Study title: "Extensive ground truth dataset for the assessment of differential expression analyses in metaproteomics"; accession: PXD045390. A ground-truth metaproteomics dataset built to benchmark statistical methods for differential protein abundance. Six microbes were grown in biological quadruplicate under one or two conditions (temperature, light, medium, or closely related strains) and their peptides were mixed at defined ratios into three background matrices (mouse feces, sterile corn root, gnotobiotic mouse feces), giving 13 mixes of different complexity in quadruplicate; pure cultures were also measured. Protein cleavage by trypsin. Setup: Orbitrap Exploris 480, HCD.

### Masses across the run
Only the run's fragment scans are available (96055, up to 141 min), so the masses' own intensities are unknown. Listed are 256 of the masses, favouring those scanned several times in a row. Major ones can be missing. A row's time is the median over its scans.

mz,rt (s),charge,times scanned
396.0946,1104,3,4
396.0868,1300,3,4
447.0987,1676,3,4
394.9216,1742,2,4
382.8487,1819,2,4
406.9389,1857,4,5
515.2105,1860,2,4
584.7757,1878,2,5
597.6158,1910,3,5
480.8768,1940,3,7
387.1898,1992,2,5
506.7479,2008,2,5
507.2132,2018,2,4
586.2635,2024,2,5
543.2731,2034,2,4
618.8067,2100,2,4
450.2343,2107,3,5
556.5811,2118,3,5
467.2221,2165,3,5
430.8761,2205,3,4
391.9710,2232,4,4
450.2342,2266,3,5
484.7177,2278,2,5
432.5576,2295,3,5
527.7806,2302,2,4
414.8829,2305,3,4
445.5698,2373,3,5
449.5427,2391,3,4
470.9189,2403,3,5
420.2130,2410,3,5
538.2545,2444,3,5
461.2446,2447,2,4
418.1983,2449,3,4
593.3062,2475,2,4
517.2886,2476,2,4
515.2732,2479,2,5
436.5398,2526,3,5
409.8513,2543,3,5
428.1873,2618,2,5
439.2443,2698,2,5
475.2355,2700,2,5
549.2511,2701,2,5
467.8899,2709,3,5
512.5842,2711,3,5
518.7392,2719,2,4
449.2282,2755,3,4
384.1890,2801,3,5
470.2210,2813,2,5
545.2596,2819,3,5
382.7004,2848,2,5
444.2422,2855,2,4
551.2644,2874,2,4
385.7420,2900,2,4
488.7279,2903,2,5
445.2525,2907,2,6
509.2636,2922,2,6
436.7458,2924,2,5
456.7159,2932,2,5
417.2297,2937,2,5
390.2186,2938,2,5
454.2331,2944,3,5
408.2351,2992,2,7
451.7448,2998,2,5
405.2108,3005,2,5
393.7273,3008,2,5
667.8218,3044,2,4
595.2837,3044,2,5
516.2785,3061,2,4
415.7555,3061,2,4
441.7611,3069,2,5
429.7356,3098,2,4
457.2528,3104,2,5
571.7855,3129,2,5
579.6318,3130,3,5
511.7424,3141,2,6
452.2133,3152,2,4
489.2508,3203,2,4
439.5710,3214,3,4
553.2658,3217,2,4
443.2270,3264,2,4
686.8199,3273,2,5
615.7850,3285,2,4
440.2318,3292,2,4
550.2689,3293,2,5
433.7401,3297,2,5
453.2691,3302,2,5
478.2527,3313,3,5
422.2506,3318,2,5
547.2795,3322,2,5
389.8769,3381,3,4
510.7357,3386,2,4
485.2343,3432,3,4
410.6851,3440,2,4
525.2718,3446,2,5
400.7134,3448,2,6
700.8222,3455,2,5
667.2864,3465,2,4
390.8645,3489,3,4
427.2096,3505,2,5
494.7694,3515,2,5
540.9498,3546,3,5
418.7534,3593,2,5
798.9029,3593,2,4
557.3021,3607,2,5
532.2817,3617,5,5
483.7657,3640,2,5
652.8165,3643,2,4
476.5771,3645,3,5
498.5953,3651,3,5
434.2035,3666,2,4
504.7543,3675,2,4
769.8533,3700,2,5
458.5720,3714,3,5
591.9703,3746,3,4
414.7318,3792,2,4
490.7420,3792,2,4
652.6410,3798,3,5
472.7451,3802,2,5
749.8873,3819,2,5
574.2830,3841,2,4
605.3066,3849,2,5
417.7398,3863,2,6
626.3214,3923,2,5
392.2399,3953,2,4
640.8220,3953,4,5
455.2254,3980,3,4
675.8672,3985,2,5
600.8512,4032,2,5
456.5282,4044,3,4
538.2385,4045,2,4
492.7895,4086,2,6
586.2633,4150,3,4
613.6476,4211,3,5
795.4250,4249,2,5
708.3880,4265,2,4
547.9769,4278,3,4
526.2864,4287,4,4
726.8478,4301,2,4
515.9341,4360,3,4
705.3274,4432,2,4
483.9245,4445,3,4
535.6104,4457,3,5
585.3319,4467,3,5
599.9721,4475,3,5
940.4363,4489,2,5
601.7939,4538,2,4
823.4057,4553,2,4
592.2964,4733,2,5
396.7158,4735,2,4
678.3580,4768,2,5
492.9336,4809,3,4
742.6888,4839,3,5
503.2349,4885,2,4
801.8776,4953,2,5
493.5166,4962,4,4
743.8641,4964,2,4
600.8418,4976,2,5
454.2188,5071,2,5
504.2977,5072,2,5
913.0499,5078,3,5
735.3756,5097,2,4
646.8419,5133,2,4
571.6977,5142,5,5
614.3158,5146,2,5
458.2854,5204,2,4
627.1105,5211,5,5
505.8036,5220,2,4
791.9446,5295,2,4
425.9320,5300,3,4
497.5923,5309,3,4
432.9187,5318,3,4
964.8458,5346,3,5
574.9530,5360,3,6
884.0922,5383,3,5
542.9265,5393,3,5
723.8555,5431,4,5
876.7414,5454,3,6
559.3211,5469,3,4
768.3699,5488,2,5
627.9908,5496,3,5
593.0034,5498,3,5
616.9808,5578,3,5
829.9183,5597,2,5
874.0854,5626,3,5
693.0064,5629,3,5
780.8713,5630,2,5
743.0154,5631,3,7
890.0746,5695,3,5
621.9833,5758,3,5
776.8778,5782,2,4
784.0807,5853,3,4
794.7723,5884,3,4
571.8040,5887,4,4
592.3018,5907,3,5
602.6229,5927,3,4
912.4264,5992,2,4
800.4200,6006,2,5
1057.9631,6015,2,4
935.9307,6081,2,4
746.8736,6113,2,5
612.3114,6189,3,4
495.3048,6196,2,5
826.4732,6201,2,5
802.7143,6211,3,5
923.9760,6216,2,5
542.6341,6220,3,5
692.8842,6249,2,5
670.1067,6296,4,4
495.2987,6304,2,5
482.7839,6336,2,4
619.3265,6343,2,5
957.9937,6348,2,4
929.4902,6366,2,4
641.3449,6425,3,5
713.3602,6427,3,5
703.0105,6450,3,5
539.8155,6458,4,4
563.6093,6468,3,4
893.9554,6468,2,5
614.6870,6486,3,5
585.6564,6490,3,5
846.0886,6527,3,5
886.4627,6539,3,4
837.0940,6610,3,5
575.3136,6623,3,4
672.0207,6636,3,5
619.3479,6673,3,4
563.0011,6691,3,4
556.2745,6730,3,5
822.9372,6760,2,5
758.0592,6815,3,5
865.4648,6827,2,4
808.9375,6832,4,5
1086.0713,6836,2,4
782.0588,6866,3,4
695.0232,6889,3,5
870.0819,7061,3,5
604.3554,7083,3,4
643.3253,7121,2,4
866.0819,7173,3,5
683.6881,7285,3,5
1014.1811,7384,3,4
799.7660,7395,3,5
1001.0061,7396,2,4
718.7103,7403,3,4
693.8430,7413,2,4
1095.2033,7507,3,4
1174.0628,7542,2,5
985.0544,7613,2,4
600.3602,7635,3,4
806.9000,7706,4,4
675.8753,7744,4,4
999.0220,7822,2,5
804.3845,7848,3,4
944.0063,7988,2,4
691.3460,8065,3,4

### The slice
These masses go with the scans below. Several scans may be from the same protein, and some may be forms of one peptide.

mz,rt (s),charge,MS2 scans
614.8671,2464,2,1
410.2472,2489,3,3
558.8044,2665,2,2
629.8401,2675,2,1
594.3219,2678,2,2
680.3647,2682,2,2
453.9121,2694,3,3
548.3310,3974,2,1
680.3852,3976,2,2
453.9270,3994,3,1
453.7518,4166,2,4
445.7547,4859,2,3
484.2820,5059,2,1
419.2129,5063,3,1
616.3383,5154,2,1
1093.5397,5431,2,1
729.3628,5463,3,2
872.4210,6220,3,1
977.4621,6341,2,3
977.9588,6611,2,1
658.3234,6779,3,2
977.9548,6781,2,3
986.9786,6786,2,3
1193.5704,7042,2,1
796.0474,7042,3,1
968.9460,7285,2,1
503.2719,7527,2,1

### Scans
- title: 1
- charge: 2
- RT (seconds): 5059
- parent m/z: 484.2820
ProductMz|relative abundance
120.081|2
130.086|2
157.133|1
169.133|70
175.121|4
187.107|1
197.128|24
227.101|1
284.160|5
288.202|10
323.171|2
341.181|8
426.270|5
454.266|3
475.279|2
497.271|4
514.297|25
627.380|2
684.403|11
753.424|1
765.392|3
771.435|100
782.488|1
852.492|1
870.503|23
Matches:
* PVSGIPELR	99%
Protein: Aminotransferase (aatA, Q1MDP6, Rhizobium johnstonii)
Marked peaks:
* 169.133 = a2
* 175.121 = y1
* 187.107 = VS internal
* 197.128 = b2
* 227.101 = PE internal
* 284.160 = b3
* 288.202 = y2
* 323.171 = b4-H2O
* 341.181 = b4
* 426.270 = a5
* 454.266 = b5
* 475.279 = parent-H2O^2
* 497.271 = y4-NH3
* 514.297 = y4
* 627.380 = y5
* 684.403 = y6
* 753.424 = y7-H2O
* 771.435 = y7
* 852.492 = y8-H2O
* 870.503 = y8

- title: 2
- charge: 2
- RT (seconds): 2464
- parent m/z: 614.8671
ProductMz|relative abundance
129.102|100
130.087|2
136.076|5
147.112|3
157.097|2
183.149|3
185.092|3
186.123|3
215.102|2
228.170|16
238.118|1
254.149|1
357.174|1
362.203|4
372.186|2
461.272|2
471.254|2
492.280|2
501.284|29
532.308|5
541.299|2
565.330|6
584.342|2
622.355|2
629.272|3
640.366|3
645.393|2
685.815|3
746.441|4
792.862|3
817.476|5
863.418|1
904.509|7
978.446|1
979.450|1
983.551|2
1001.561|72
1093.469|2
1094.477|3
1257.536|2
Matches:
* VKPSATIAVSQK	99%
Protein: Aminotransferase (aatA, Q1MDP6, Rhizobium johnstonii)
Marked peaks:
* 129.102 = y1-H2O
* 130.087 = y1-NH3
* 147.112 = y1
* 157.097 = PS-CO internal
* 185.092 = PS internal
* 228.170 = b2
* 357.174 = PSAT internal
* 362.203 = y3
* 461.272 = y4
* 492.280 = y10-H2O^2
* 501.284 = y10^2
* 532.308 = y5
* 541.299 = PSATIA internal
* 565.330 = y11^2
* 584.342 = b6
* 645.393 = y6
* 746.441 = y7
* 817.476 = y8
* 904.509 = y9
* 983.551 = y10-H2O
* 1001.561 = y10
Further peaks fit a co-eluting peptide: AGKDVLYDDTDDRAGTK (3+, m/z 613.96): b4 372.186, b5 471.254, y8 863.418, y9 978.446, y10 1093.469

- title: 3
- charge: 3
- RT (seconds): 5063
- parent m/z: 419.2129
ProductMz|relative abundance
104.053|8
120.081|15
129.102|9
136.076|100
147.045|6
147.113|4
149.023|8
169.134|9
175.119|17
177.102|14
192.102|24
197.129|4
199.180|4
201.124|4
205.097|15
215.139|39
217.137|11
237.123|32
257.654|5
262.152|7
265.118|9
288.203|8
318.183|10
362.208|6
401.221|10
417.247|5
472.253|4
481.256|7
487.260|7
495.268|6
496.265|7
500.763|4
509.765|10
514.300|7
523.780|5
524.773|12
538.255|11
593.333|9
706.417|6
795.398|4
Matches: unknown

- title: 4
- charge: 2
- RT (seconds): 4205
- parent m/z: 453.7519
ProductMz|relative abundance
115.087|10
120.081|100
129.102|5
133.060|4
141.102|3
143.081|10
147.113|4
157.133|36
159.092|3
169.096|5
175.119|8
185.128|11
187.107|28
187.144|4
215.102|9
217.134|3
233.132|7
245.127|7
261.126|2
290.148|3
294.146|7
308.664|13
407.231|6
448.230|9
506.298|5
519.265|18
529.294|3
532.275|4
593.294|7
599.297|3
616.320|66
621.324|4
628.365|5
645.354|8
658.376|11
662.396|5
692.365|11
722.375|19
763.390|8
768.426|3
Matches:
* ALTDVLM[Oxidation]K	99%
Protein: Aminotransferase (aatA, Q1MDP6, Rhizobium johnstonii)
Marked peaks:
* 129.102 = y1-H2O
* 147.113 = y1
* 157.133 = a2
* 185.128 = b2
* 294.146 = y2
* 407.231 = y3
* 506.298 = y4
* 621.324 = y5
* 658.376 = y6-CH4SO
* 722.375 = y6

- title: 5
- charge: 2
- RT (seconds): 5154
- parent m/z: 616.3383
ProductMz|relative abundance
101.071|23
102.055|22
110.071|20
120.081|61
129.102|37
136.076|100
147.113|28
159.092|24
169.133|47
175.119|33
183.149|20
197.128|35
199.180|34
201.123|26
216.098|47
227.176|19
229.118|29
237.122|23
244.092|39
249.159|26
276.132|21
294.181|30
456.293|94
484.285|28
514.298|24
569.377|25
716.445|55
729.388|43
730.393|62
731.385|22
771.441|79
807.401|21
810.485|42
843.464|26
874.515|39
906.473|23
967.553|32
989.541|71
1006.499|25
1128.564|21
Relative to scan 1, the neutral mass is about 264.11 Da heavier. Shared peaks include that scan's y1, y4 and y7.
Matches:
* YTPVSGIPELR	90%
Protein: Aminotransferase (aatA, Q1MDP6, Rhizobium johnstonii)
Marked peaks:
* 102.055 = imm(E)
* 136.076 = imm(Y)
* 175.119 = y1
* 237.122 = a2
* 484.285 = y9^2
* 514.298 = y4
* 771.441 = y7
* 967.553 = y9
Further peaks fit a co-eluting peptide: NEDGTFIPAIR (2+, m/z 616.81): b2 244.092, y4 456.293, y5 569.377, y6 716.445, y8 874.515, y9 989.541

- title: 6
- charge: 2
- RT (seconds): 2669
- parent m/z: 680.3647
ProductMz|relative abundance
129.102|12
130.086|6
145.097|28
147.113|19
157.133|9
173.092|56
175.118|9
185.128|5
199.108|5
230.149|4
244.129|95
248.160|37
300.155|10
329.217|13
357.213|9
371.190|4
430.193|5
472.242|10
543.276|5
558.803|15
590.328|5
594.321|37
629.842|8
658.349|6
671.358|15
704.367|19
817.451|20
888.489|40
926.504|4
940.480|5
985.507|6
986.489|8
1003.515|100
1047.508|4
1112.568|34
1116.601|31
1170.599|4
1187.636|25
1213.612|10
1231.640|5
Matches:
* TAAIDAINRGETK	99%
Protein: Aminotransferase (aatA, Q1MDP6, Rhizobium johnstonii)
Marked peaks:
* 129.102 = y1-H2O
* 130.086 = y1-NH3
* 145.097 = a2
* 147.113 = y1
* 157.133 = AI-CO internal
* 173.092 = b2
* 185.128 = AI internal
* 230.149 = y2-H2O
* 244.129 = b3
* 248.160 = y2
* 300.155 = AID internal
* 329.217 = a4
* 357.213 = b4
* 371.190 = AAID internal
* 472.242 = b5
* 543.276 = b6
* 558.803 = y10^2
* 590.328 = y5
* 594.321 = y11^2
* 629.842 = y12^2
* 671.358 = parent-H2O^2
* 704.367 = y6
* 817.451 = y7
* 888.489 = y8
* 926.504 = b9
* 985.507 = y9-H2O
* 986.489 = y9-NH3
* 1003.515 = y9
* 1112.568 = b11
* 1116.601 = y10
* 1187.636 = y11
* 1213.612 = b12

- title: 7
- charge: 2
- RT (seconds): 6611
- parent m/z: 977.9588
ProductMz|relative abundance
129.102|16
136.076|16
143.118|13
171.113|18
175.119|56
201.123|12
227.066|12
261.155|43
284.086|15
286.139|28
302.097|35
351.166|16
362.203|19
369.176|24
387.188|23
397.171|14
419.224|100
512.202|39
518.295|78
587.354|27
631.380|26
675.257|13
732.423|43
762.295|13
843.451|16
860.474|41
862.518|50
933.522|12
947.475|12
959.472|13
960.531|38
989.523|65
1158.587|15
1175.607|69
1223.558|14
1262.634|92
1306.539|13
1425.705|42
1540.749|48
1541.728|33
Matches:
* EN[Deamidated]GLDYSWEQTIVGTGGK	95%
Protein: Aminotransferase (aatA, Q1MDP6, Rhizobium johnstonii)
Marked peaks:
* 129.102 = y1-H2O
* 136.076 = imm(Y)
* 143.118 = GL-CO internal
* 171.113 = GL internal
* 227.066 = b2-H2O
* 261.155 = y3
* 284.086 = b3-H2O
* 286.139 = N[Deamidated]GL internal
* 302.097 = b3
* 362.203 = y4
* 397.171 = b4-H2O
* 419.224 = y5
* 512.202 = b5-H2O
* 518.295 = y6
* 631.380 = y7
* 675.257 = b6-H2O
* 732.423 = y8
* 762.295 = b7-H2O
* 843.451 = y9-NH3
* 860.474 = y9
* 989.523 = y10
* 1158.587 = y11-NH3
* 1175.607 = y11
* 1262.634 = y12
* 1306.539 = b11-H2O
* 1425.705 = y13

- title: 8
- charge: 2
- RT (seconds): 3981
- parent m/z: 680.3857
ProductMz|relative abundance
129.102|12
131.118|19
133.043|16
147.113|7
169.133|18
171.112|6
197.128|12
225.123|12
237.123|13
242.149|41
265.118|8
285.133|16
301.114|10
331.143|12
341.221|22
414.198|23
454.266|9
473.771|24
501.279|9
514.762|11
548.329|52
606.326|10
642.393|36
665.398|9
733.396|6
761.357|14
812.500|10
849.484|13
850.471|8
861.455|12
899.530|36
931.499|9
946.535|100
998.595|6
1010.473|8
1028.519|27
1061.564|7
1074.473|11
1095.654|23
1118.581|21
Compared with scan 5, the neutral mass is about 128.09 Da heavier. Moved by the same mass, divided by the ion's charge: that scan's y4 to 642.393 (y5 here), y7 to 899.530 (y8 here), y9 to 1095.654 (y10 here), y9^2 to 548.329 (y10^2 here).
Matches:
* YTPVSGIPELRK	99%
Protein: Aminotransferase (aatA, Q1MDP6, Rhizobium johnstonii)
Marked peaks:
* 129.102 = y1-H2O
* 147.113 = y1
* 237.123 = a2
* 265.118 = b2
* 454.266 = PVSGI internal
* 548.329 = y10^2
* 642.393 = y5
* 812.500 = y7
* 899.530 = y8
* 998.595 = y9
* 1095.654 = y10
Further peaks fit a co-eluting peptide: IGC[Carbamidomethyl]PGIMEPASAR (2+, m/z 679.83): b2 171.112, b3 331.143, y5 501.279, y7 761.357, y10 1028.519

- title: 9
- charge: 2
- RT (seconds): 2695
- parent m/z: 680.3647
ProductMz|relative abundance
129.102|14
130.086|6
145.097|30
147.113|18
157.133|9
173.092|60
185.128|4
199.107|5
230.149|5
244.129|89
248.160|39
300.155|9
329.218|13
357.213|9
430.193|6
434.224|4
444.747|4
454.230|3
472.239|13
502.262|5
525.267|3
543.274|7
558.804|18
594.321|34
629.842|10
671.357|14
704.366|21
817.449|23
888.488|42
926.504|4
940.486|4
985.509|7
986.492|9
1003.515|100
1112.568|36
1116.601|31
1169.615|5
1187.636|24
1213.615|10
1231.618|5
Same precursor as scan 6 and at about the same time. Recurring here: that scan's y7, y8, y9, y10, y10^2, y11, y11^2 and y12^2.
Matches:
* TAAIDAINRGETK	99%
Protein: Aminotransferase (aatA, Q1MDP6, Rhizobium johnstonii)
Marked peaks:
* 129.102 = y1-H2O
* 130.086 = y1-NH3
* 145.097 = a2
* 147.113 = y1
* 157.133 = AI-CO internal
* 173.092 = b2
* 185.128 = AI internal
* 230.149 = y2-H2O
* 244.129 = b3
* 248.160 = y2
* 300.155 = AID internal
* 329.218 = a4
* 357.213 = b4
* 434.224 = y4
* 444.747 = y8^2
* 454.230 = b5-H2O
* 472.239 = b5
* 502.262 = y9^2
* 525.267 = b6-H2O
* 543.274 = b6
* 558.804 = y10^2
* 594.321 = y11^2
* 629.842 = y12^2
* 671.357 = parent-H2O^2
* 704.366 = y6
* 817.449 = y7
* 888.488 = y8
* 926.504 = b9
* 985.509 = y9-H2O
* 986.492 = y9-NH3
* 1003.515 = y9
* 1112.568 = b11
* 1116.601 = y10
* 1169.615 = y11-H2O
* 1187.636 = y11
* 1213.615 = b12

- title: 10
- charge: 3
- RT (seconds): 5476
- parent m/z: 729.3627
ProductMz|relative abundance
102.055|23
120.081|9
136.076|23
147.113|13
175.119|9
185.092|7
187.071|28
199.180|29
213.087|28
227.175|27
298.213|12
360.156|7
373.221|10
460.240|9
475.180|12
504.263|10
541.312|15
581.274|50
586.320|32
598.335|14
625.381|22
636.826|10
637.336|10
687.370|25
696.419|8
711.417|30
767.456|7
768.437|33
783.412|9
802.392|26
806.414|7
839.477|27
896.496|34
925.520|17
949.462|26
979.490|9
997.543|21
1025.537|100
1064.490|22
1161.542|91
Matches:
* GRDVIGLGAGEPDFDTPDNIK	99%
Protein: Aminotransferase (aatA, Q1MDP6, Rhizobium johnstonii)
Marked peaks:
* 102.055 = imm(E)
* 120.081 = imm(F)
* 147.113 = y1
* 185.092 = PD-CO internal
* 187.071 = GE internal
* 213.087 = PD internal
* 360.156 = PDF internal
* 475.180 = PDFD internal
* 504.263 = b11-H2O^2
* 541.312 = b5
* 581.274 = y10^2
* 586.320 = y5
* 598.335 = b6
* 687.370 = y6
* 711.417 = b7
* 768.437 = b8
* 802.392 = y7
* 839.477 = b9
* 896.496 = b10
* 949.462 = y8
* 997.543 = a11
* 1025.537 = b11
* 1064.490 = y9
* 1161.542 = y10

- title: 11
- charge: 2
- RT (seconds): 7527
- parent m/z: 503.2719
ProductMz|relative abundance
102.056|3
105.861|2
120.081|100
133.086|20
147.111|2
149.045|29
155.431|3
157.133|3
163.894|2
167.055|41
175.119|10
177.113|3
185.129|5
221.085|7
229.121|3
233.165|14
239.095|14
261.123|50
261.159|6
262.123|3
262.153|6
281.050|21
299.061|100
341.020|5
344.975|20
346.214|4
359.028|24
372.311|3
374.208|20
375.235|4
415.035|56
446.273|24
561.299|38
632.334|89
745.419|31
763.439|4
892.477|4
Matches:
* [Acetyl]-AFLADALSR	99%
Protein: Aminotransferase (aatA, Q1MDP6, Rhizobium johnstonii)
Marked peaks:
* 120.081 = imm(F)
* 157.133 = LA-CO internal
* 175.119 = y1
* 185.129 = LA internal
* 233.165 = FL-CO internal
* 261.123 = b2
* 261.159 = FL internal
* 262.153 = y2
* 346.214 = a3
* 374.208 = b3
* 375.235 = y3
* 446.273 = y4
* 561.299 = y5
* 632.334 = y6
* 745.419 = y7

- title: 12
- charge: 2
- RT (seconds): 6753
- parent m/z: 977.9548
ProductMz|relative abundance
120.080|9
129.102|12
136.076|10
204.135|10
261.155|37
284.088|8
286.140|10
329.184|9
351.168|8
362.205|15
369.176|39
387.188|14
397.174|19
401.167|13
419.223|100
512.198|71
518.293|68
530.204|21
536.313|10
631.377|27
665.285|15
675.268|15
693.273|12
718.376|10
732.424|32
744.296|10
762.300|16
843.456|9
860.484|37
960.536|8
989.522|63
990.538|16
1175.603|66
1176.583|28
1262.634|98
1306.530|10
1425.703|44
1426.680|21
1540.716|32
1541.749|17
The same precursor as scan 7, but 2 min later. The peaks in common include that scan's y6, y7, y8, y9, y10, y11, y12 and y13.
Matches:
* EN[Deamidated]GLDYSWEQTIVGTGGK	95%
Protein: Aminotransferase (aatA, Q1MDP6, Rhizobium johnstonii)
Marked peaks:
* 129.102 = y1-H2O
* 136.076 = imm(Y)
* 204.135 = y2
* 261.155 = y3
* 284.088 = b3-H2O
* 286.140 = N[Deamidated]GL internal
* 362.205 = y4
* 397.174 = b4-H2O
* 401.167 = N[Deamidated]GLD internal
* 419.223 = y5
* 512.198 = b5-H2O
* 518.293 = y6
* 530.204 = b5
* 631.377 = y7
* 675.268 = b6-H2O
* 693.273 = b6
* 732.424 = y8
* 762.300 = b7-H2O
* 843.456 = y9-NH3
* 860.484 = y9
* 989.522 = y10
* 1175.603 = y11
* 1262.634 = y12
* 1306.530 = b11-H2O
* 1425.703 = y13
* 1540.716 = y14

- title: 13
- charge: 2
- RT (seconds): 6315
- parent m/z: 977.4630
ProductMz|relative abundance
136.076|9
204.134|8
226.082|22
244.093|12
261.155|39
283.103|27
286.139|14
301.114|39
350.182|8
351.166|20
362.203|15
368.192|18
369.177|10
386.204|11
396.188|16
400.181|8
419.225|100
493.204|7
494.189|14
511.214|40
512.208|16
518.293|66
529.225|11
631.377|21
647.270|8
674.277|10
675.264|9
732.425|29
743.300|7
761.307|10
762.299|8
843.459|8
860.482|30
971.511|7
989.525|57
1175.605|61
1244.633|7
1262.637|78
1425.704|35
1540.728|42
Compared with scan 12, this peptide measures about 0.98 Da lighter. Recurring here: that scan's y7, y8, y9, y10, y11, y12, y13 and y14. Moved by the same mass: scan 12's b5 to 529.225.
Matches:
* ENGLDYSWEQTIVGTGGK	99%
Protein: Aminotransferase (aatA, Q1MDP6, Rhizobium johnstonii)
Marked peaks:
* 136.076 = imm(Y)
* 204.134 = y2
* 226.082 = b2-H2O
* 244.093 = b2
* 261.155 = y3
* 283.103 = b3-H2O
* 286.139 = GLD internal
* 301.114 = b3
* 362.203 = y4
* 396.188 = b4-H2O
* 400.181 = NGLD internal
* 419.225 = y5
* 511.214 = b5-H2O
* 518.293 = y6
* 529.225 = b5
* 631.377 = y7
* 674.277 = b6-H2O
* 675.264 = b6-NH3
* 732.425 = y8
* 761.307 = b7-H2O
* 762.299 = b7-NH3
* 843.459 = y9-NH3
* 860.482 = y9
* 971.511 = y10-H2O
* 989.525 = y10
* 1175.605 = y11
* 1244.633 = y12-H2O
* 1262.637 = y12
* 1425.704 = y13
* 1540.728 = y14

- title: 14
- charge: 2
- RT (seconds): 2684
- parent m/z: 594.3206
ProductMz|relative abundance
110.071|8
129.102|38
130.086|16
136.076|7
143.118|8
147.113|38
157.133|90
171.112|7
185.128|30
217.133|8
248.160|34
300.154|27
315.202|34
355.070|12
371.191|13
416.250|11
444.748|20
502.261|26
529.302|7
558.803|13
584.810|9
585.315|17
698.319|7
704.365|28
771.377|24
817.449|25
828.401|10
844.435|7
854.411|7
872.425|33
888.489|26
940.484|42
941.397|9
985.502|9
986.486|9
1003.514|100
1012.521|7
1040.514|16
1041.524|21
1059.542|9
Relative to scan 6, the neutral mass is about 172.09 Da lighter. The peaks in common include scan 6's y1, y2, y6, y7, y8, y9 and y10^2. Moved by the same mass: that scan's b4 to 185.128 (b2 here), b5 to 300.154 (b3 here), b6 to 371.191 (b4 here), b11 to 940.484 (b9 here), b12 to 1041.524 (b10 here).
Matches:
* AIDAINRGETK	99%
Protein: Aminotransferase (aatA, Q1MDP6, Rhizobium johnstonii)
Marked peaks:
* 129.102 = y1-H2O
* 130.086 = y1-NH3
* 147.113 = y1
* 157.133 = a2
* 185.128 = b2
* 248.160 = y2
* 300.154 = b3
* 371.191 = b4
* 444.748 = y8^2
* 502.261 = y9^2
* 558.803 = y10^2
* 585.315 = parent-H2O^2
* 704.365 = y6
* 817.449 = y7
* 888.489 = y8
* 940.484 = b9
* 985.502 = y9-H2O
* 986.486 = y9-NH3
* 1003.514 = y9
* 1041.524 = b10

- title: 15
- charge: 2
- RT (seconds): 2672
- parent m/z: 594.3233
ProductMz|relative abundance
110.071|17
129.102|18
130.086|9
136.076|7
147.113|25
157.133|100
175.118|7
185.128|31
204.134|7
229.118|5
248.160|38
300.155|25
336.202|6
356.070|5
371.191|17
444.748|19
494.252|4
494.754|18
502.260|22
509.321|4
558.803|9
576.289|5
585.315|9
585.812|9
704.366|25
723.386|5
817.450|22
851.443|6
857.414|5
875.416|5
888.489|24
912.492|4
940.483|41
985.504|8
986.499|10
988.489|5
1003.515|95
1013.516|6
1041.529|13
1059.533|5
The same precursor as scan 14 and at about the same time. The peaks in common include scan 14's y2, y6, y7, y8, y8^2, y9, y9^2 and y10^2.
Matches:
* AIDAINRGETK	99%
Protein: Aminotransferase (aatA, Q1MDP6, Rhizobium johnstonii)
Marked peaks:
* 129.102 = y1-H2O
* 130.086 = y1-NH3
* 147.113 = y1
* 157.133 = a2
* 185.128 = b2
* 229.118 = ID internal
* 248.160 = y2
* 300.155 = b3
* 371.191 = b4
* 444.748 = y8^2
* 502.260 = y9^2
* 558.803 = y10^2
* 585.315 = parent-H2O^2
* 585.812 = parent-NH3^2
* 704.366 = y6
* 817.450 = y7
* 888.489 = y8
* 912.492 = a9
* 940.483 = b9
* 985.504 = y9-H2O
* 986.499 = y9-H2O iso1
* 1003.515 = y9
* 1041.529 = b10

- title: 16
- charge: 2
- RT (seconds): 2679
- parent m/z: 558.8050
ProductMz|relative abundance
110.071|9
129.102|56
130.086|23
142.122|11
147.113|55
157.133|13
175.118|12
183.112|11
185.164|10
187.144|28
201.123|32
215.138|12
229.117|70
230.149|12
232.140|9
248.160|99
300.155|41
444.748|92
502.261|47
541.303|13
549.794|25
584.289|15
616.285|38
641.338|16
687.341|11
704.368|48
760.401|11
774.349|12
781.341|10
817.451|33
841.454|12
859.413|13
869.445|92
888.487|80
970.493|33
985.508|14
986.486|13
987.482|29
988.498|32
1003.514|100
Against scan 14, the neutral mass is about 71.03 Da lighter. Shared peaks include that scan's y1, y2, y6, y7, y8, y8^2, y9 and y9^2. Moved by the same mass: that scan's b3 to 229.117 (b2 here), b4 to 300.155 (b3 here), b9 to 869.445 (b8 here), b10 to 970.493 (b9 here).
Matches:
* IDAINRGETK	99%
Protein: Aminotransferase (aatA, Q1MDP6, Rhizobium johnstonii)
Marked peaks:
* 129.102 = y1-H2O
* 130.086 = y1-NH3
* 147.113 = y1
* 201.123 = a2
* 229.117 = b2
* 230.149 = y2-H2O
* 248.160 = y2
* 300.155 = b3
* 444.748 = y8^2
* 502.261 = y9^2
* 549.794 = parent-H2O^2
* 687.341 = y6-NH3
* 704.368 = y6
* 817.451 = y7
* 841.454 = a8
* 869.445 = b8
* 888.487 = y8
* 970.493 = b9
* 985.508 = y9-H2O
* 986.486 = y9-NH3
* 1003.514 = y9

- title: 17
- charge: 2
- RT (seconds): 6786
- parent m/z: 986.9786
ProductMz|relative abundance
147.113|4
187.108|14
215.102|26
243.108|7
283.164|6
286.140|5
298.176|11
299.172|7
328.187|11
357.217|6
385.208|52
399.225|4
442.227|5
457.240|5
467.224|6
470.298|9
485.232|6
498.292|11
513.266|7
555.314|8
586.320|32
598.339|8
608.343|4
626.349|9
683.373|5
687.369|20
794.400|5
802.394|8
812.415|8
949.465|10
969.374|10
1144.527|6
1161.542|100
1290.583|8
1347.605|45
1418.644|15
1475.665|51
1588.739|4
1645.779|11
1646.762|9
Compared with scan 10, the neutral mass is about 213.12 Da lighter. The peaks in common include that scan's y1, y5, y6, y7, y8 and y10. Shifted by that mass: that scan's b5 to 328.187 (b3 here), b6 to 385.208 (b4 here), b7 to 498.292 (b5 here), b8 to 555.314 (b6 here), b9 to 626.349 (b7 here).
Matches:
* DVIGLGAGEPDFDTPDNIK	99%
Protein: Aminotransferase (aatA, Q1MDP6, Rhizobium johnstonii)
Marked peaks:
* 147.113 = y1
* 187.108 = a2
* 215.102 = b2
* 299.172 = GLGA internal
* 328.187 = b3
* 357.217 = y3-NH3
* 385.208 = b4
* 470.298 = a5
* 498.292 = b5
* 555.314 = b6
* 586.320 = y5
* 608.343 = b7-H2O
* 626.349 = b7
* 683.373 = b8
* 687.369 = y6
* 794.400 = b9-H2O
* 802.394 = y7
* 812.415 = b9
* 949.465 = y8
* 1161.542 = y10
* 1290.583 = y11
* 1347.605 = y12
* 1418.644 = y13
* 1475.665 = y14
* 1588.739 = y15
* 1645.779 = y16

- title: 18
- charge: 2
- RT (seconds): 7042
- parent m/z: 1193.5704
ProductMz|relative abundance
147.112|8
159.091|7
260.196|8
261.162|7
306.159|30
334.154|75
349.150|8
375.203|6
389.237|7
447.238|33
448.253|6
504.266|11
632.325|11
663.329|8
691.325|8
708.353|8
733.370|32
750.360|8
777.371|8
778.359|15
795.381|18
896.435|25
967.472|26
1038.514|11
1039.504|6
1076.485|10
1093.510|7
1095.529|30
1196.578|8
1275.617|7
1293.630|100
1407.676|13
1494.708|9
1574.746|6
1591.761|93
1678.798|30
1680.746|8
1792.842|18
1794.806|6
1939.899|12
Matches:
* WFIFNSPSNPTGAAYTQDELK	99%
Protein: Aminotransferase (aatA, Q1MDP6, Rhizobium johnstonii)
Marked peaks:
* 147.112 = y1
* 159.091 = imm(W)
* 260.196 = y2
* 261.162 = FI internal
* 306.159 = a2
* 334.154 = b2
* 349.150 = FNS internal
* 375.203 = IFN internal
* 389.237 = y3
* 447.238 = b3
* 504.266 = y4
* 632.325 = y5
* 691.325 = b5-NH3
* 708.353 = b5
* 733.370 = y6
* 777.371 = b6-H2O
* 778.359 = b6-NH3
* 795.381 = b6
* 896.435 = y7
* 967.472 = y8
* 1038.514 = y9
* 1076.485 = b9-NH3
* 1093.510 = b9
* 1095.529 = y10
* 1196.578 = y11
* 1275.617 = y12-H2O
* 1293.630 = y12
* 1407.676 = y13
* 1494.708 = y14
* 1591.761 = y15
* 1678.798 = y16
* 1792.842 = y17
* 1939.899 = y18

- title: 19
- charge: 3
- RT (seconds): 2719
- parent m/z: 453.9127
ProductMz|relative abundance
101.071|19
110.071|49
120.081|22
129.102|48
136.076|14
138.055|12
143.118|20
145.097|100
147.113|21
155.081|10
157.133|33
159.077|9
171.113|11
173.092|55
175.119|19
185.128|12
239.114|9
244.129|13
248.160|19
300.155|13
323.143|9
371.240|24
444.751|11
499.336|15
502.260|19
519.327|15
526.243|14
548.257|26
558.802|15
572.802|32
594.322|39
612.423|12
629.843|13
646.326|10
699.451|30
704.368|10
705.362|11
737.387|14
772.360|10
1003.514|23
The same neutral mass as scan 6, in a different charge state. Recurring here: that scan's b3, y1, y2, y6, y9, y10^2, y11^2 and y12^2.
Matches:
* TAAIDAINRGETK	99%
Protein: Aminotransferase (aatA, Q1MDP6, Rhizobium johnstonii)
Marked peaks:
* 129.102 = y1-H2O
* 145.097 = a2
* 147.113 = y1
* 155.081 = b2-H2O
* 157.133 = AI-CO internal
* 173.092 = b2
* 185.128 = AI internal
* 244.129 = b3
* 248.160 = y2
* 300.155 = AID internal
* 444.751 = y8^2
* 502.260 = y9^2
* 558.802 = y10^2
* 594.322 = y11^2
* 629.843 = y12^2
* 704.368 = y6
* 1003.514 = y9
Further peaks fit a co-eluting peptide: HGQPGAISLKPVR (3+, m/z 453.93): y1 175.119, b3 323.143, y3 371.240, y4 499.336, b6 548.257, y6 699.451

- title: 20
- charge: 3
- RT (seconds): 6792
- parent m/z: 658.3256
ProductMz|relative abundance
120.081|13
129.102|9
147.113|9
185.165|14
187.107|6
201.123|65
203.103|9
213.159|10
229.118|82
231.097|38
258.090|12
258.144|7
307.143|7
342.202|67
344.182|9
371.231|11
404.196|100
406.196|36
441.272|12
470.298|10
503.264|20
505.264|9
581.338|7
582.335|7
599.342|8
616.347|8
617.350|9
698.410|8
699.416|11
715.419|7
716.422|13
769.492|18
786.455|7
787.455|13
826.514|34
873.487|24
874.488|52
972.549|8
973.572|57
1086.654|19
Matches:
* DVIGLGAGEPDFDTPDNIK	60%
Protein: Aminotransferase (aatA, Q1MDP6, Rhizobium johnstonii), if the peptide is right
Marked peaks:
* 120.081 = imm(F)
* 129.102 = y1-H2O
* 147.113 = y1
* 187.107 = a2
* 344.182 = y6^2
Further peaks fit a co-eluting peptide: DILVSAVLVPC[Carbamidomethyl]K (2+, m/z 657.38): b2 229.118, y2 307.143, b3 342.202, y3 404.196, b4 441.272, y4 503.264, b6 599.342, y5 616.347, b7 698.410, y6 715.419, y7 786.455, y8 873.487, y9 972.549

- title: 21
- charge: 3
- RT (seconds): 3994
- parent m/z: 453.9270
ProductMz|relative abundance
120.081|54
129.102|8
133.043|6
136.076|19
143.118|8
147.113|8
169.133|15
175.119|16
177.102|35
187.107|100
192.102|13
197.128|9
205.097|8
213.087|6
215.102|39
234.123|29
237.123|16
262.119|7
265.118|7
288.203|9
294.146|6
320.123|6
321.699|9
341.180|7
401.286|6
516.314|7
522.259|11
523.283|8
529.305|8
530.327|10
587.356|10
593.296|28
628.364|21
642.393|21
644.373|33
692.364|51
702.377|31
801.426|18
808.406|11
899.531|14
Same neutral mass as scan 8, at another charge and at about the same time. The peaks in common include scan 8's b2, y1, y5 and y8.
Matches:
* YTPVSGIPELRK	90%
Protein: Aminotransferase (aatA, Q1MDP6, Rhizobium johnstonii)
Marked peaks:
* 129.102 = y1-H2O
* 136.076 = imm(Y)
* 147.113 = y1
* 237.123 = a2
* 265.118 = b2
* 321.699 = y5^2
* 642.393 = y5
* 899.531 = y8

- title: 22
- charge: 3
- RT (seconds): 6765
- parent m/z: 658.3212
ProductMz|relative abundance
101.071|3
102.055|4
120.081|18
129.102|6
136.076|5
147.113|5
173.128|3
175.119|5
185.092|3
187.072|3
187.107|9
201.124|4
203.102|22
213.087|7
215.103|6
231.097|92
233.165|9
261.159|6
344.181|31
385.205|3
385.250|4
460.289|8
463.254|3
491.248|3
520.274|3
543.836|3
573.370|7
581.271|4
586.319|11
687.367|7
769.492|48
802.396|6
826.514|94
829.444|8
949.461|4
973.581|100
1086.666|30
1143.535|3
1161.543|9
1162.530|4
Same neutral mass as scan 17, at another charge and at about the same time. Shared peaks include scan 17's b2, b4, y1, y5, y6, y7, y8 and y10.
Matches:
* DVIGLGAGEPDFDTPDNIK	90%
Protein: Aminotransferase (aatA, Q1MDP6, Rhizobium johnstonii)
Marked peaks:
* 102.055 = imm(E)
* 120.081 = imm(F)
* 129.102 = y1-H2O
* 147.113 = y1
* 187.107 = a2
* 215.103 = b2
* 385.205 = b4
* 581.271 = y10^2
* 586.319 = y5
* 687.367 = y6
* 802.396 = y7
* 949.461 = y8
* 1143.535 = y10-H2O
* 1161.543 = y10
Further peaks fit a co-eluting peptide: TEIFGPVLSVVR (2+, m/z 658.88): y1 175.119, b2 231.097, b3 344.181, y4 460.289, b4 491.248, y5 573.370, y7 769.492, y8 826.514, y9 973.581, y10 1086.666

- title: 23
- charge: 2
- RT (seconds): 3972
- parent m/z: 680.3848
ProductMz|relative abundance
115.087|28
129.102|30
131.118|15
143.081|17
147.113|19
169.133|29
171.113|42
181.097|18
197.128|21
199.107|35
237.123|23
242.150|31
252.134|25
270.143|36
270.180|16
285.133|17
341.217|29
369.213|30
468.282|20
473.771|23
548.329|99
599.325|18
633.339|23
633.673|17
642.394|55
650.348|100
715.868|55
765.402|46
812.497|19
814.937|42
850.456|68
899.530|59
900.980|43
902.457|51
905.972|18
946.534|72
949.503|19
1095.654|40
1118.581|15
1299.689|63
Same precursor as scan 8 and at about the same time. The peaks in common include that scan's y1, y5, y7, y8, y10 and y10^2.
Matches:
* YTPVSGIPELRK	90%
Protein: Aminotransferase (aatA, Q1MDP6, Rhizobium johnstonii)
Marked peaks:
* 129.102 = y1-H2O
* 147.113 = y1
* 237.123 = a2
* 548.329 = y10^2
* 642.394 = y5
* 812.497 = y7
* 899.530 = y8
* 1095.654 = y10

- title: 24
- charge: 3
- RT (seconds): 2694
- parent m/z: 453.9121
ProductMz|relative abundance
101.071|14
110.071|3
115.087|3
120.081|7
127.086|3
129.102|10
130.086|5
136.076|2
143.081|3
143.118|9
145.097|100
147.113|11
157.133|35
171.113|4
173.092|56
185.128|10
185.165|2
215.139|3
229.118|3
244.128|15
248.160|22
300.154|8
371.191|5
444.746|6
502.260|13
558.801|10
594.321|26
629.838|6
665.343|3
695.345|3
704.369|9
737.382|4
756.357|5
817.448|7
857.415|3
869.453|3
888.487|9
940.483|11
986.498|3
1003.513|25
Same neutral mass as scan 6, in a different charge state and at about the same time. Shared peaks include that scan's y2, y6, y7, y8, y9, y10^2, y11^2 and y12^2.
Matches:
* TAAIDAINRGETK	99%
Protein: Aminotransferase (aatA, Q1MDP6, Rhizobium johnstonii)
Marked peaks:
* 115.087 = AA-CO internal
* 129.102 = y1-H2O
* 130.086 = y1-NH3
* 143.081 = AA internal
* 145.097 = a2
* 147.113 = y1
* 157.133 = AI-CO internal
* 173.092 = b2
* 185.128 = AI internal
* 229.118 = ID internal
* 244.128 = b3
* 248.160 = y2
* 300.154 = AID internal
* 371.191 = AAID internal
* 444.746 = y8^2
* 502.260 = y9^2
* 558.801 = y10^2
* 594.321 = y11^2
* 629.838 = y12^2
* 704.369 = y6
* 817.448 = y7
* 888.487 = y8
* 1003.513 = y9

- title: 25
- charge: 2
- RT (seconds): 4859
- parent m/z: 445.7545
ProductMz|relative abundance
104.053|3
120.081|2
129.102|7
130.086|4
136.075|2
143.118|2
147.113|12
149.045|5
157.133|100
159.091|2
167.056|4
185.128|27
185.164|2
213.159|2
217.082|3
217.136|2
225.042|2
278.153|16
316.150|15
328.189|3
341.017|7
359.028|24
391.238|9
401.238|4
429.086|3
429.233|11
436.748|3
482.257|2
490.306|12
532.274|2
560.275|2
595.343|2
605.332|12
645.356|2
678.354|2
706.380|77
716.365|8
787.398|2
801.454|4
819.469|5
Against scan 4, the neutral mass is about 15.99 Da lighter. Recurring here: that scan's b2 and y1. Shifted by that mass: scan 4's y2 to 278.153, y3 to 391.238, y4 to 490.306, y5 to 605.332, y6 to 706.380.
Matches:
* ALTDVLMK	99%
Protein: Aminotransferase (aatA, Q1MDP6, Rhizobium johnstonii)
Marked peaks:
* 104.053 = imm(M)
* 129.102 = y1-H2O
* 130.086 = y1-NH3
* 147.113 = y1
* 157.133 = a2
* 185.128 = b2
* 185.164 = VL-CO internal
* 213.159 = VL internal
* 217.082 = TD internal
* 278.153 = y2
* 316.150 = TDV internal
* 328.189 = DVL internal
* 391.238 = y3
* 429.233 = LTDV internal
* 436.748 = parent-H2O^2
* 482.257 = b5-H2O
* 490.306 = y4
* 595.343 = b6-H2O
* 605.332 = y5
* 706.380 = y6
* 801.454 = y7-H2O
* 819.469 = y7

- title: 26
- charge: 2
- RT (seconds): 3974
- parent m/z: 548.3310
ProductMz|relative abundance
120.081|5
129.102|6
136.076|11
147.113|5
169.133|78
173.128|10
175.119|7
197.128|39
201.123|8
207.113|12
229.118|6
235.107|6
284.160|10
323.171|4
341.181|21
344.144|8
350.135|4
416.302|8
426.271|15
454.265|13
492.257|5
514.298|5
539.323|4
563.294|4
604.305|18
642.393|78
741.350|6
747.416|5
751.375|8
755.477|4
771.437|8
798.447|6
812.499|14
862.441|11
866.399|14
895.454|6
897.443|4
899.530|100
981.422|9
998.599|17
Compared with scan 1, the neutral mass is about 128.10 Da heavier. Shared peaks include that scan's b2, b3, b4 and b5. Shifted by that mass: scan 1's y2 to 416.302 (y3 here), y4 to 642.393 (y5 here), y5 to 755.477 (y6 here), y6 to 812.499 (y7 here), y7 to 899.530 (y8 here).
Matches:
* PVSGIPELRK	99%
Protein: Aminotransferase (aatA, Q1MDP6, Rhizobium johnstonii)
Marked peaks:
* 129.102 = y1-H2O
* 147.113 = y1
* 169.133 = a2
* 197.128 = b2
* 284.160 = b3
* 323.171 = b4-H2O
* 341.181 = b4
* 416.302 = y3
* 426.271 = a5
* 454.265 = b5
* 539.323 = parent-H2O^2
* 642.393 = y5
* 755.477 = y6
* 812.499 = y7
* 899.530 = y8
* 998.599 = y9

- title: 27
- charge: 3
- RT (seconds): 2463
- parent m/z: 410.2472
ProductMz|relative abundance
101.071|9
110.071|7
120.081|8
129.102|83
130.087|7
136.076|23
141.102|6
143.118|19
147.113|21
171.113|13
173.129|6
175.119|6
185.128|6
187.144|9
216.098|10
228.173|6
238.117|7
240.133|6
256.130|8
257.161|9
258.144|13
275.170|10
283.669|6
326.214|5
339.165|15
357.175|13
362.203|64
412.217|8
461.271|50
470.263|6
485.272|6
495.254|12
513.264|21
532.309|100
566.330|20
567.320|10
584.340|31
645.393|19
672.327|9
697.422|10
Same neutral mass as scan 2, at another charge and at about the same time. The peaks in common include scan 2's b2, b6, y1, y3, y4, y5 and y6.
Matches:
* VKPSATIAVSQK	99%
Protein: Aminotransferase (aatA, Q1MDP6, Rhizobium johnstonii)
Marked peaks:
* 101.071 = imm(Q)
* 129.102 = y1-H2O
* 130.087 = y1-NH3
* 143.118 = AV-CO internal
* 147.113 = y1
* 171.113 = AV internal
* 185.128 = IA internal
* 216.098 = SQ internal
* 228.173 = b2
* 238.117 = PSA-H2O internal
* 256.130 = PSA internal
* 257.161 = y2-H2O
* 258.144 = y2-NH3
* 275.170 = y2
* 283.669 = b6-H2O^2
* 357.175 = PSAT internal
* 362.203 = y3
* 461.271 = y4
* 470.263 = PSATI internal
* 532.309 = y5
* 566.330 = b6-H2O
* 584.340 = b6
* 645.393 = y6
* 697.422 = b7

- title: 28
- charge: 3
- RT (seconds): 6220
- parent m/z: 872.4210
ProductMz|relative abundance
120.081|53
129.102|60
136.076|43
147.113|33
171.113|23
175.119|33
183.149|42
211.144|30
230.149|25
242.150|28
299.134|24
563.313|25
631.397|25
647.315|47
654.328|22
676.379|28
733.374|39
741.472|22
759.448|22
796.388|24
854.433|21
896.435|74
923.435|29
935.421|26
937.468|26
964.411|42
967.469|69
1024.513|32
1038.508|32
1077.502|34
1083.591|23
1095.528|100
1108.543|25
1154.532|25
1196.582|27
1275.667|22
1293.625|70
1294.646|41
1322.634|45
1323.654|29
Relative to scan 18, the neutral mass is about 229.11 Da heavier. Shared peaks include that scan's y1, y6, y7, y8, y9, y10, y11 and y12. Moved by the same mass: that scan's b6 to 1024.513 (b8 here), b9 to 1322.634 (b11 here).
Matches:
* TKWFIFNSPSNPTGAAYTQDELK	90%
Protein: Aminotransferase (aatA, Q1MDP6, Rhizobium johnstonii)
Marked peaks:
* 120.081 = imm(F)
* 129.102 = y1-H2O
* 136.076 = imm(Y)
* 147.113 = y1
* 230.149 = b2
* 299.134 = NSP internal
* 647.315 = y12^2
* 676.379 = b5
* 733.374 = y6
* 796.388 = y15^2
* 896.435 = y7
* 967.469 = y8
* 1024.513 = b8
* 1038.508 = y9
* 1077.502 = y10-H2O
* 1095.528 = y10
* 1196.582 = y11
* 1293.625 = y12
* 1294.646 = a11
* 1322.634 = b11

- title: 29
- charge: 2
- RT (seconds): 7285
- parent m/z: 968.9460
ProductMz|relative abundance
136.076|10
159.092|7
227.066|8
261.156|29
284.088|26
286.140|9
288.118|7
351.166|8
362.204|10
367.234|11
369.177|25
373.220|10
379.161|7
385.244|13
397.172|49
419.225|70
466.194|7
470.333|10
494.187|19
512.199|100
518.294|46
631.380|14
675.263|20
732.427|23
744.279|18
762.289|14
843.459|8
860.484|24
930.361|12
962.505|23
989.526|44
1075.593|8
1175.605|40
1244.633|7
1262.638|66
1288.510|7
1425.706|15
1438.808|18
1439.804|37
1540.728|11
Compared with scan 13, the neutral mass is about 17.03 Da lighter. Shared peaks include that scan's y7, y8, y9, y10, y11, y12, y13 and y14. Shifted by that mass: that scan's b2 to 227.066, b3 to 284.088, b5 to 512.199.
Matches:
* EN[Ammonia-loss]GLDYSWEQTIVGTGGK	70%
Protein: Aminotransferase (aatA, Q1MDP6, Rhizobium johnstonii), if the peptide is right
Marked peaks:
* 136.076 = imm(Y)
* 159.092 = imm(W)
* 227.066 = b2
* 261.156 = y3
* 284.088 = b3
* 286.140 = GLD internal
* 362.204 = y4
* 369.177 = a4
* 379.161 = b4-H2O
* 397.172 = b4
* 419.225 = y5
* 494.187 = b5-H2O
* 512.199 = b5
* 518.294 = y6
* 631.380 = y7
* 675.263 = b6
* 732.427 = y8
* 744.279 = b7-H2O
* 762.289 = b7
* 843.459 = y9-NH3
* 860.484 = y9
* 930.361 = b8-H2O
* 989.526 = y10
* 1175.605 = y11
* 1244.633 = y12-H2O
* 1262.638 = y12
* 1288.510 = b11-H2O
* 1425.706 = y13
* 1540.728 = y14

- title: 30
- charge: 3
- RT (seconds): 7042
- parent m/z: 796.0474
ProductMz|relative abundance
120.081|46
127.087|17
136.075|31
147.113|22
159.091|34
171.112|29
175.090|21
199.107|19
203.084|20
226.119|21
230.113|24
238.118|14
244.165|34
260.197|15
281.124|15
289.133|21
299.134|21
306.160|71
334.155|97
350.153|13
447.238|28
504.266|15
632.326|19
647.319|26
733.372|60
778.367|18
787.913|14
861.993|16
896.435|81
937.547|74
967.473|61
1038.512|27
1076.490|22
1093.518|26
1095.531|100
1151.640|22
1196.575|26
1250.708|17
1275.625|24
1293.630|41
The same neutral mass as scan 18, in a different charge state and at about the same time. Shared peaks include that scan's y5, y6, y7, y8, y9, y10, y11 and y12.
Matches:
* WFIFNSPSNPTGAAYTQDELK	99%
Protein: Aminotransferase (aatA, Q1MDP6, Rhizobium johnstonii)
Marked peaks:
* 120.081 = imm(F)
* 136.075 = imm(Y)
* 147.113 = y1
* 159.091 = imm(W)
* 171.112 = PT-CO internal
* 199.107 = PT internal
* 260.197 = y2
* 281.124 = NSP-H2O internal
* 299.134 = NSP internal
* 306.160 = a2
* 334.155 = b2
* 447.238 = b3
* 504.266 = y4
* 632.326 = y5
* 647.319 = y12^2
* 733.372 = y6
* 896.435 = y7
* 967.473 = y8
* 1038.512 = y9
* 1076.490 = b9-NH3
* 1093.518 = b9
* 1095.531 = y10
* 1196.575 = y11
* 1275.625 = y12-H2O
* 1293.630 = y12
Further peaks fit a co-eluting peptide: TGAIVDVPVGPELLGR (2+, m/z 796.96): b3 230.113, y9 937.547, y11 1151.640, y12 1250.708

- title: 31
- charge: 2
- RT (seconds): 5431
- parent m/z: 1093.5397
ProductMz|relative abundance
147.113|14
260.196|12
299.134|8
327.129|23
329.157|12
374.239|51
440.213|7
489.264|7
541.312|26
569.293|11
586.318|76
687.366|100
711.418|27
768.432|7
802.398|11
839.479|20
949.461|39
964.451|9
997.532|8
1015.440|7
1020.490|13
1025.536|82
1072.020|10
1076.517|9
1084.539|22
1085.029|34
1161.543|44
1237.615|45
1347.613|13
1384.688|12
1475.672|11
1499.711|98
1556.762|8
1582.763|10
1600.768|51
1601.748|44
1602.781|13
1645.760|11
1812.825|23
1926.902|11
The same neutral mass as scan 10, at another charge. Shared peaks include that scan's b9, b11, y1, y5, y6, y7, y8 and y10.
Matches:
* GRDVIGLGAGEPDFDTPDNIK	99%
Protein: Aminotransferase (aatA, Q1MDP6, Rhizobium johnstonii)
Marked peaks:
* 147.113 = y1
* 260.196 = y2
* 327.129 = PDN internal
* 329.157 = b3
* 374.239 = y3
* 440.213 = PDNI internal
* 489.264 = y4
* 541.312 = b5
* 569.293 = y5-NH3
* 586.318 = y5
* 687.366 = y6
* 711.418 = b7
* 768.432 = b8
* 802.398 = y7
* 839.479 = b9
* 949.461 = y8
* 1020.490 = b20^2
* 1025.536 = b11
* 1084.539 = parent-H2O^2
* 1085.029 = parent-NH3^2
* 1161.543 = y10
* 1237.615 = b13
* 1347.613 = y12
* 1384.688 = b14
* 1475.672 = y14
* 1499.711 = b15
* 1582.763 = b16-H2O
* 1600.768 = b16
* 1645.760 = y16
* 1812.825 = b18
* 1926.902 = b19

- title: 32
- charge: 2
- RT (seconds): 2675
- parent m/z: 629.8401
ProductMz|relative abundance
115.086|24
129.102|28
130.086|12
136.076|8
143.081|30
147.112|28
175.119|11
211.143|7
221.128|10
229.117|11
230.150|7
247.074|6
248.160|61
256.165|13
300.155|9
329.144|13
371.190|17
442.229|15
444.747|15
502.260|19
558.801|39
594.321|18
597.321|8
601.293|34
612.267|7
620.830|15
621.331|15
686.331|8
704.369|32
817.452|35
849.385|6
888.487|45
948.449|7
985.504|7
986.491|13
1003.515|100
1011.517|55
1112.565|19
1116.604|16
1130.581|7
Against scan 15, this peptide measures about 71.03 Da heavier. Shared peaks include scan 15's y2, y6, y7, y8, y8^2, y9, y9^2 and y10^2. Moved by the same mass: that scan's b2 to 256.165 (b3 here), b3 to 371.190 (b4 here), b4 to 442.229 (b5 here), b9 to 1011.517 (b10 here), b10 to 1112.565 (b11 here).
Matches:
* AAIDAINRGETK	99%
Protein: Aminotransferase (aatA, Q1MDP6, Rhizobium johnstonii)
Marked peaks:
* 115.086 = a2
* 129.102 = y1-H2O
* 130.086 = y1-NH3
* 143.081 = b2
* 147.112 = y1
* 229.117 = ID internal
* 230.150 = y2-H2O
* 248.160 = y2
* 256.165 = b3
* 300.155 = AID internal
* 371.190 = b4
* 442.229 = b5
* 444.747 = y8^2
* 502.260 = y9^2
* 558.801 = y10^2
* 594.321 = y11^2
* 620.830 = parent-H2O^2
* 621.331 = parent-NH3^2
* 704.369 = y6
* 817.452 = y7
* 888.487 = y8
* 985.504 = y9-H2O
* 986.491 = y9-NH3
* 1003.515 = y9
* 1011.517 = b10
* 1112.565 = b11
* 1116.604 = y10

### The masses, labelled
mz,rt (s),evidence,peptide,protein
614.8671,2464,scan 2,VKPSATIAVSQK,aatA
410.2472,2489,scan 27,VKPSATIAVSQK,aatA
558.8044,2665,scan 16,IDAINRGETK,aatA
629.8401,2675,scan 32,AAIDAINRGETK,aatA
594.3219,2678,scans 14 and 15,AIDAINRGETK,aatA
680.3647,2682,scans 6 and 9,TAAIDAINRGETK,aatA
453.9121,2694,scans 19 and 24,TAAIDAINRGETK,aatA
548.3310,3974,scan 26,PVSGIPELRK,aatA
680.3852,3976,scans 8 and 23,YTPVSGIPELRK,aatA
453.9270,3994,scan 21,YTPVSGIPELRK,aatA
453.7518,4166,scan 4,ALTDVLM[Oxidation]K,aatA
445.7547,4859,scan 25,ALTDVLMK,aatA
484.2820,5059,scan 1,PVSGIPELR,aatA
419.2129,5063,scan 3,no label,-
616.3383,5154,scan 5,YTPVSGIPELR,aatA
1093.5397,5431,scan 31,GRDVIGLGAGEPDFDTPDNIK,aatA
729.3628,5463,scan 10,GRDVIGLGAGEPDFDTPDNIK,aatA
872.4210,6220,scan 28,TKWFIFNSPSNPTGAAYTQDELK,aatA
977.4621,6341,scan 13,ENGLDYSWEQTIVGTGGK,aatA
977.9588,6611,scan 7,EN[Deamidated]GLDYSWEQTIVGTGGK,aatA
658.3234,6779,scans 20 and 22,DVIGLGAGEPDFDTPDNIK,aatA
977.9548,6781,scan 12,EN[Deamidated]GLDYSWEQTIVGTGGK,aatA
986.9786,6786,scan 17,DVIGLGAGEPDFDTPDNIK,aatA
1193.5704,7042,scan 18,WFIFNSPSNPTGAAYTQDELK,aatA
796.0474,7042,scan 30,WFIFNSPSNPTGAAYTQDELK,aatA
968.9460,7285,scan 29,EN[Ammonia-loss]GLDYSWEQTIVGTGGK (uncertain),"aatA, if the peptide is right"
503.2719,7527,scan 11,[Acetyl]-AFLADALSR,aatA

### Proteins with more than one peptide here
- Scans 1, 2, 4, 5, 6, 7, 8, 9, 10, 11, 12, 13, 14, 15, 16, 17, 18, 19, 21, 22, 23, 24, 25, 26, 27, 28, 30, 31 and 32: 16 peptides of Aminotransferase (aatA, Q1MDP6, Rhizobium johnstonii). These scans cover residues 2-22, 30-75, 84-101 and 165-195 of its 400 residues. Scans 20 and 29 may belong here too.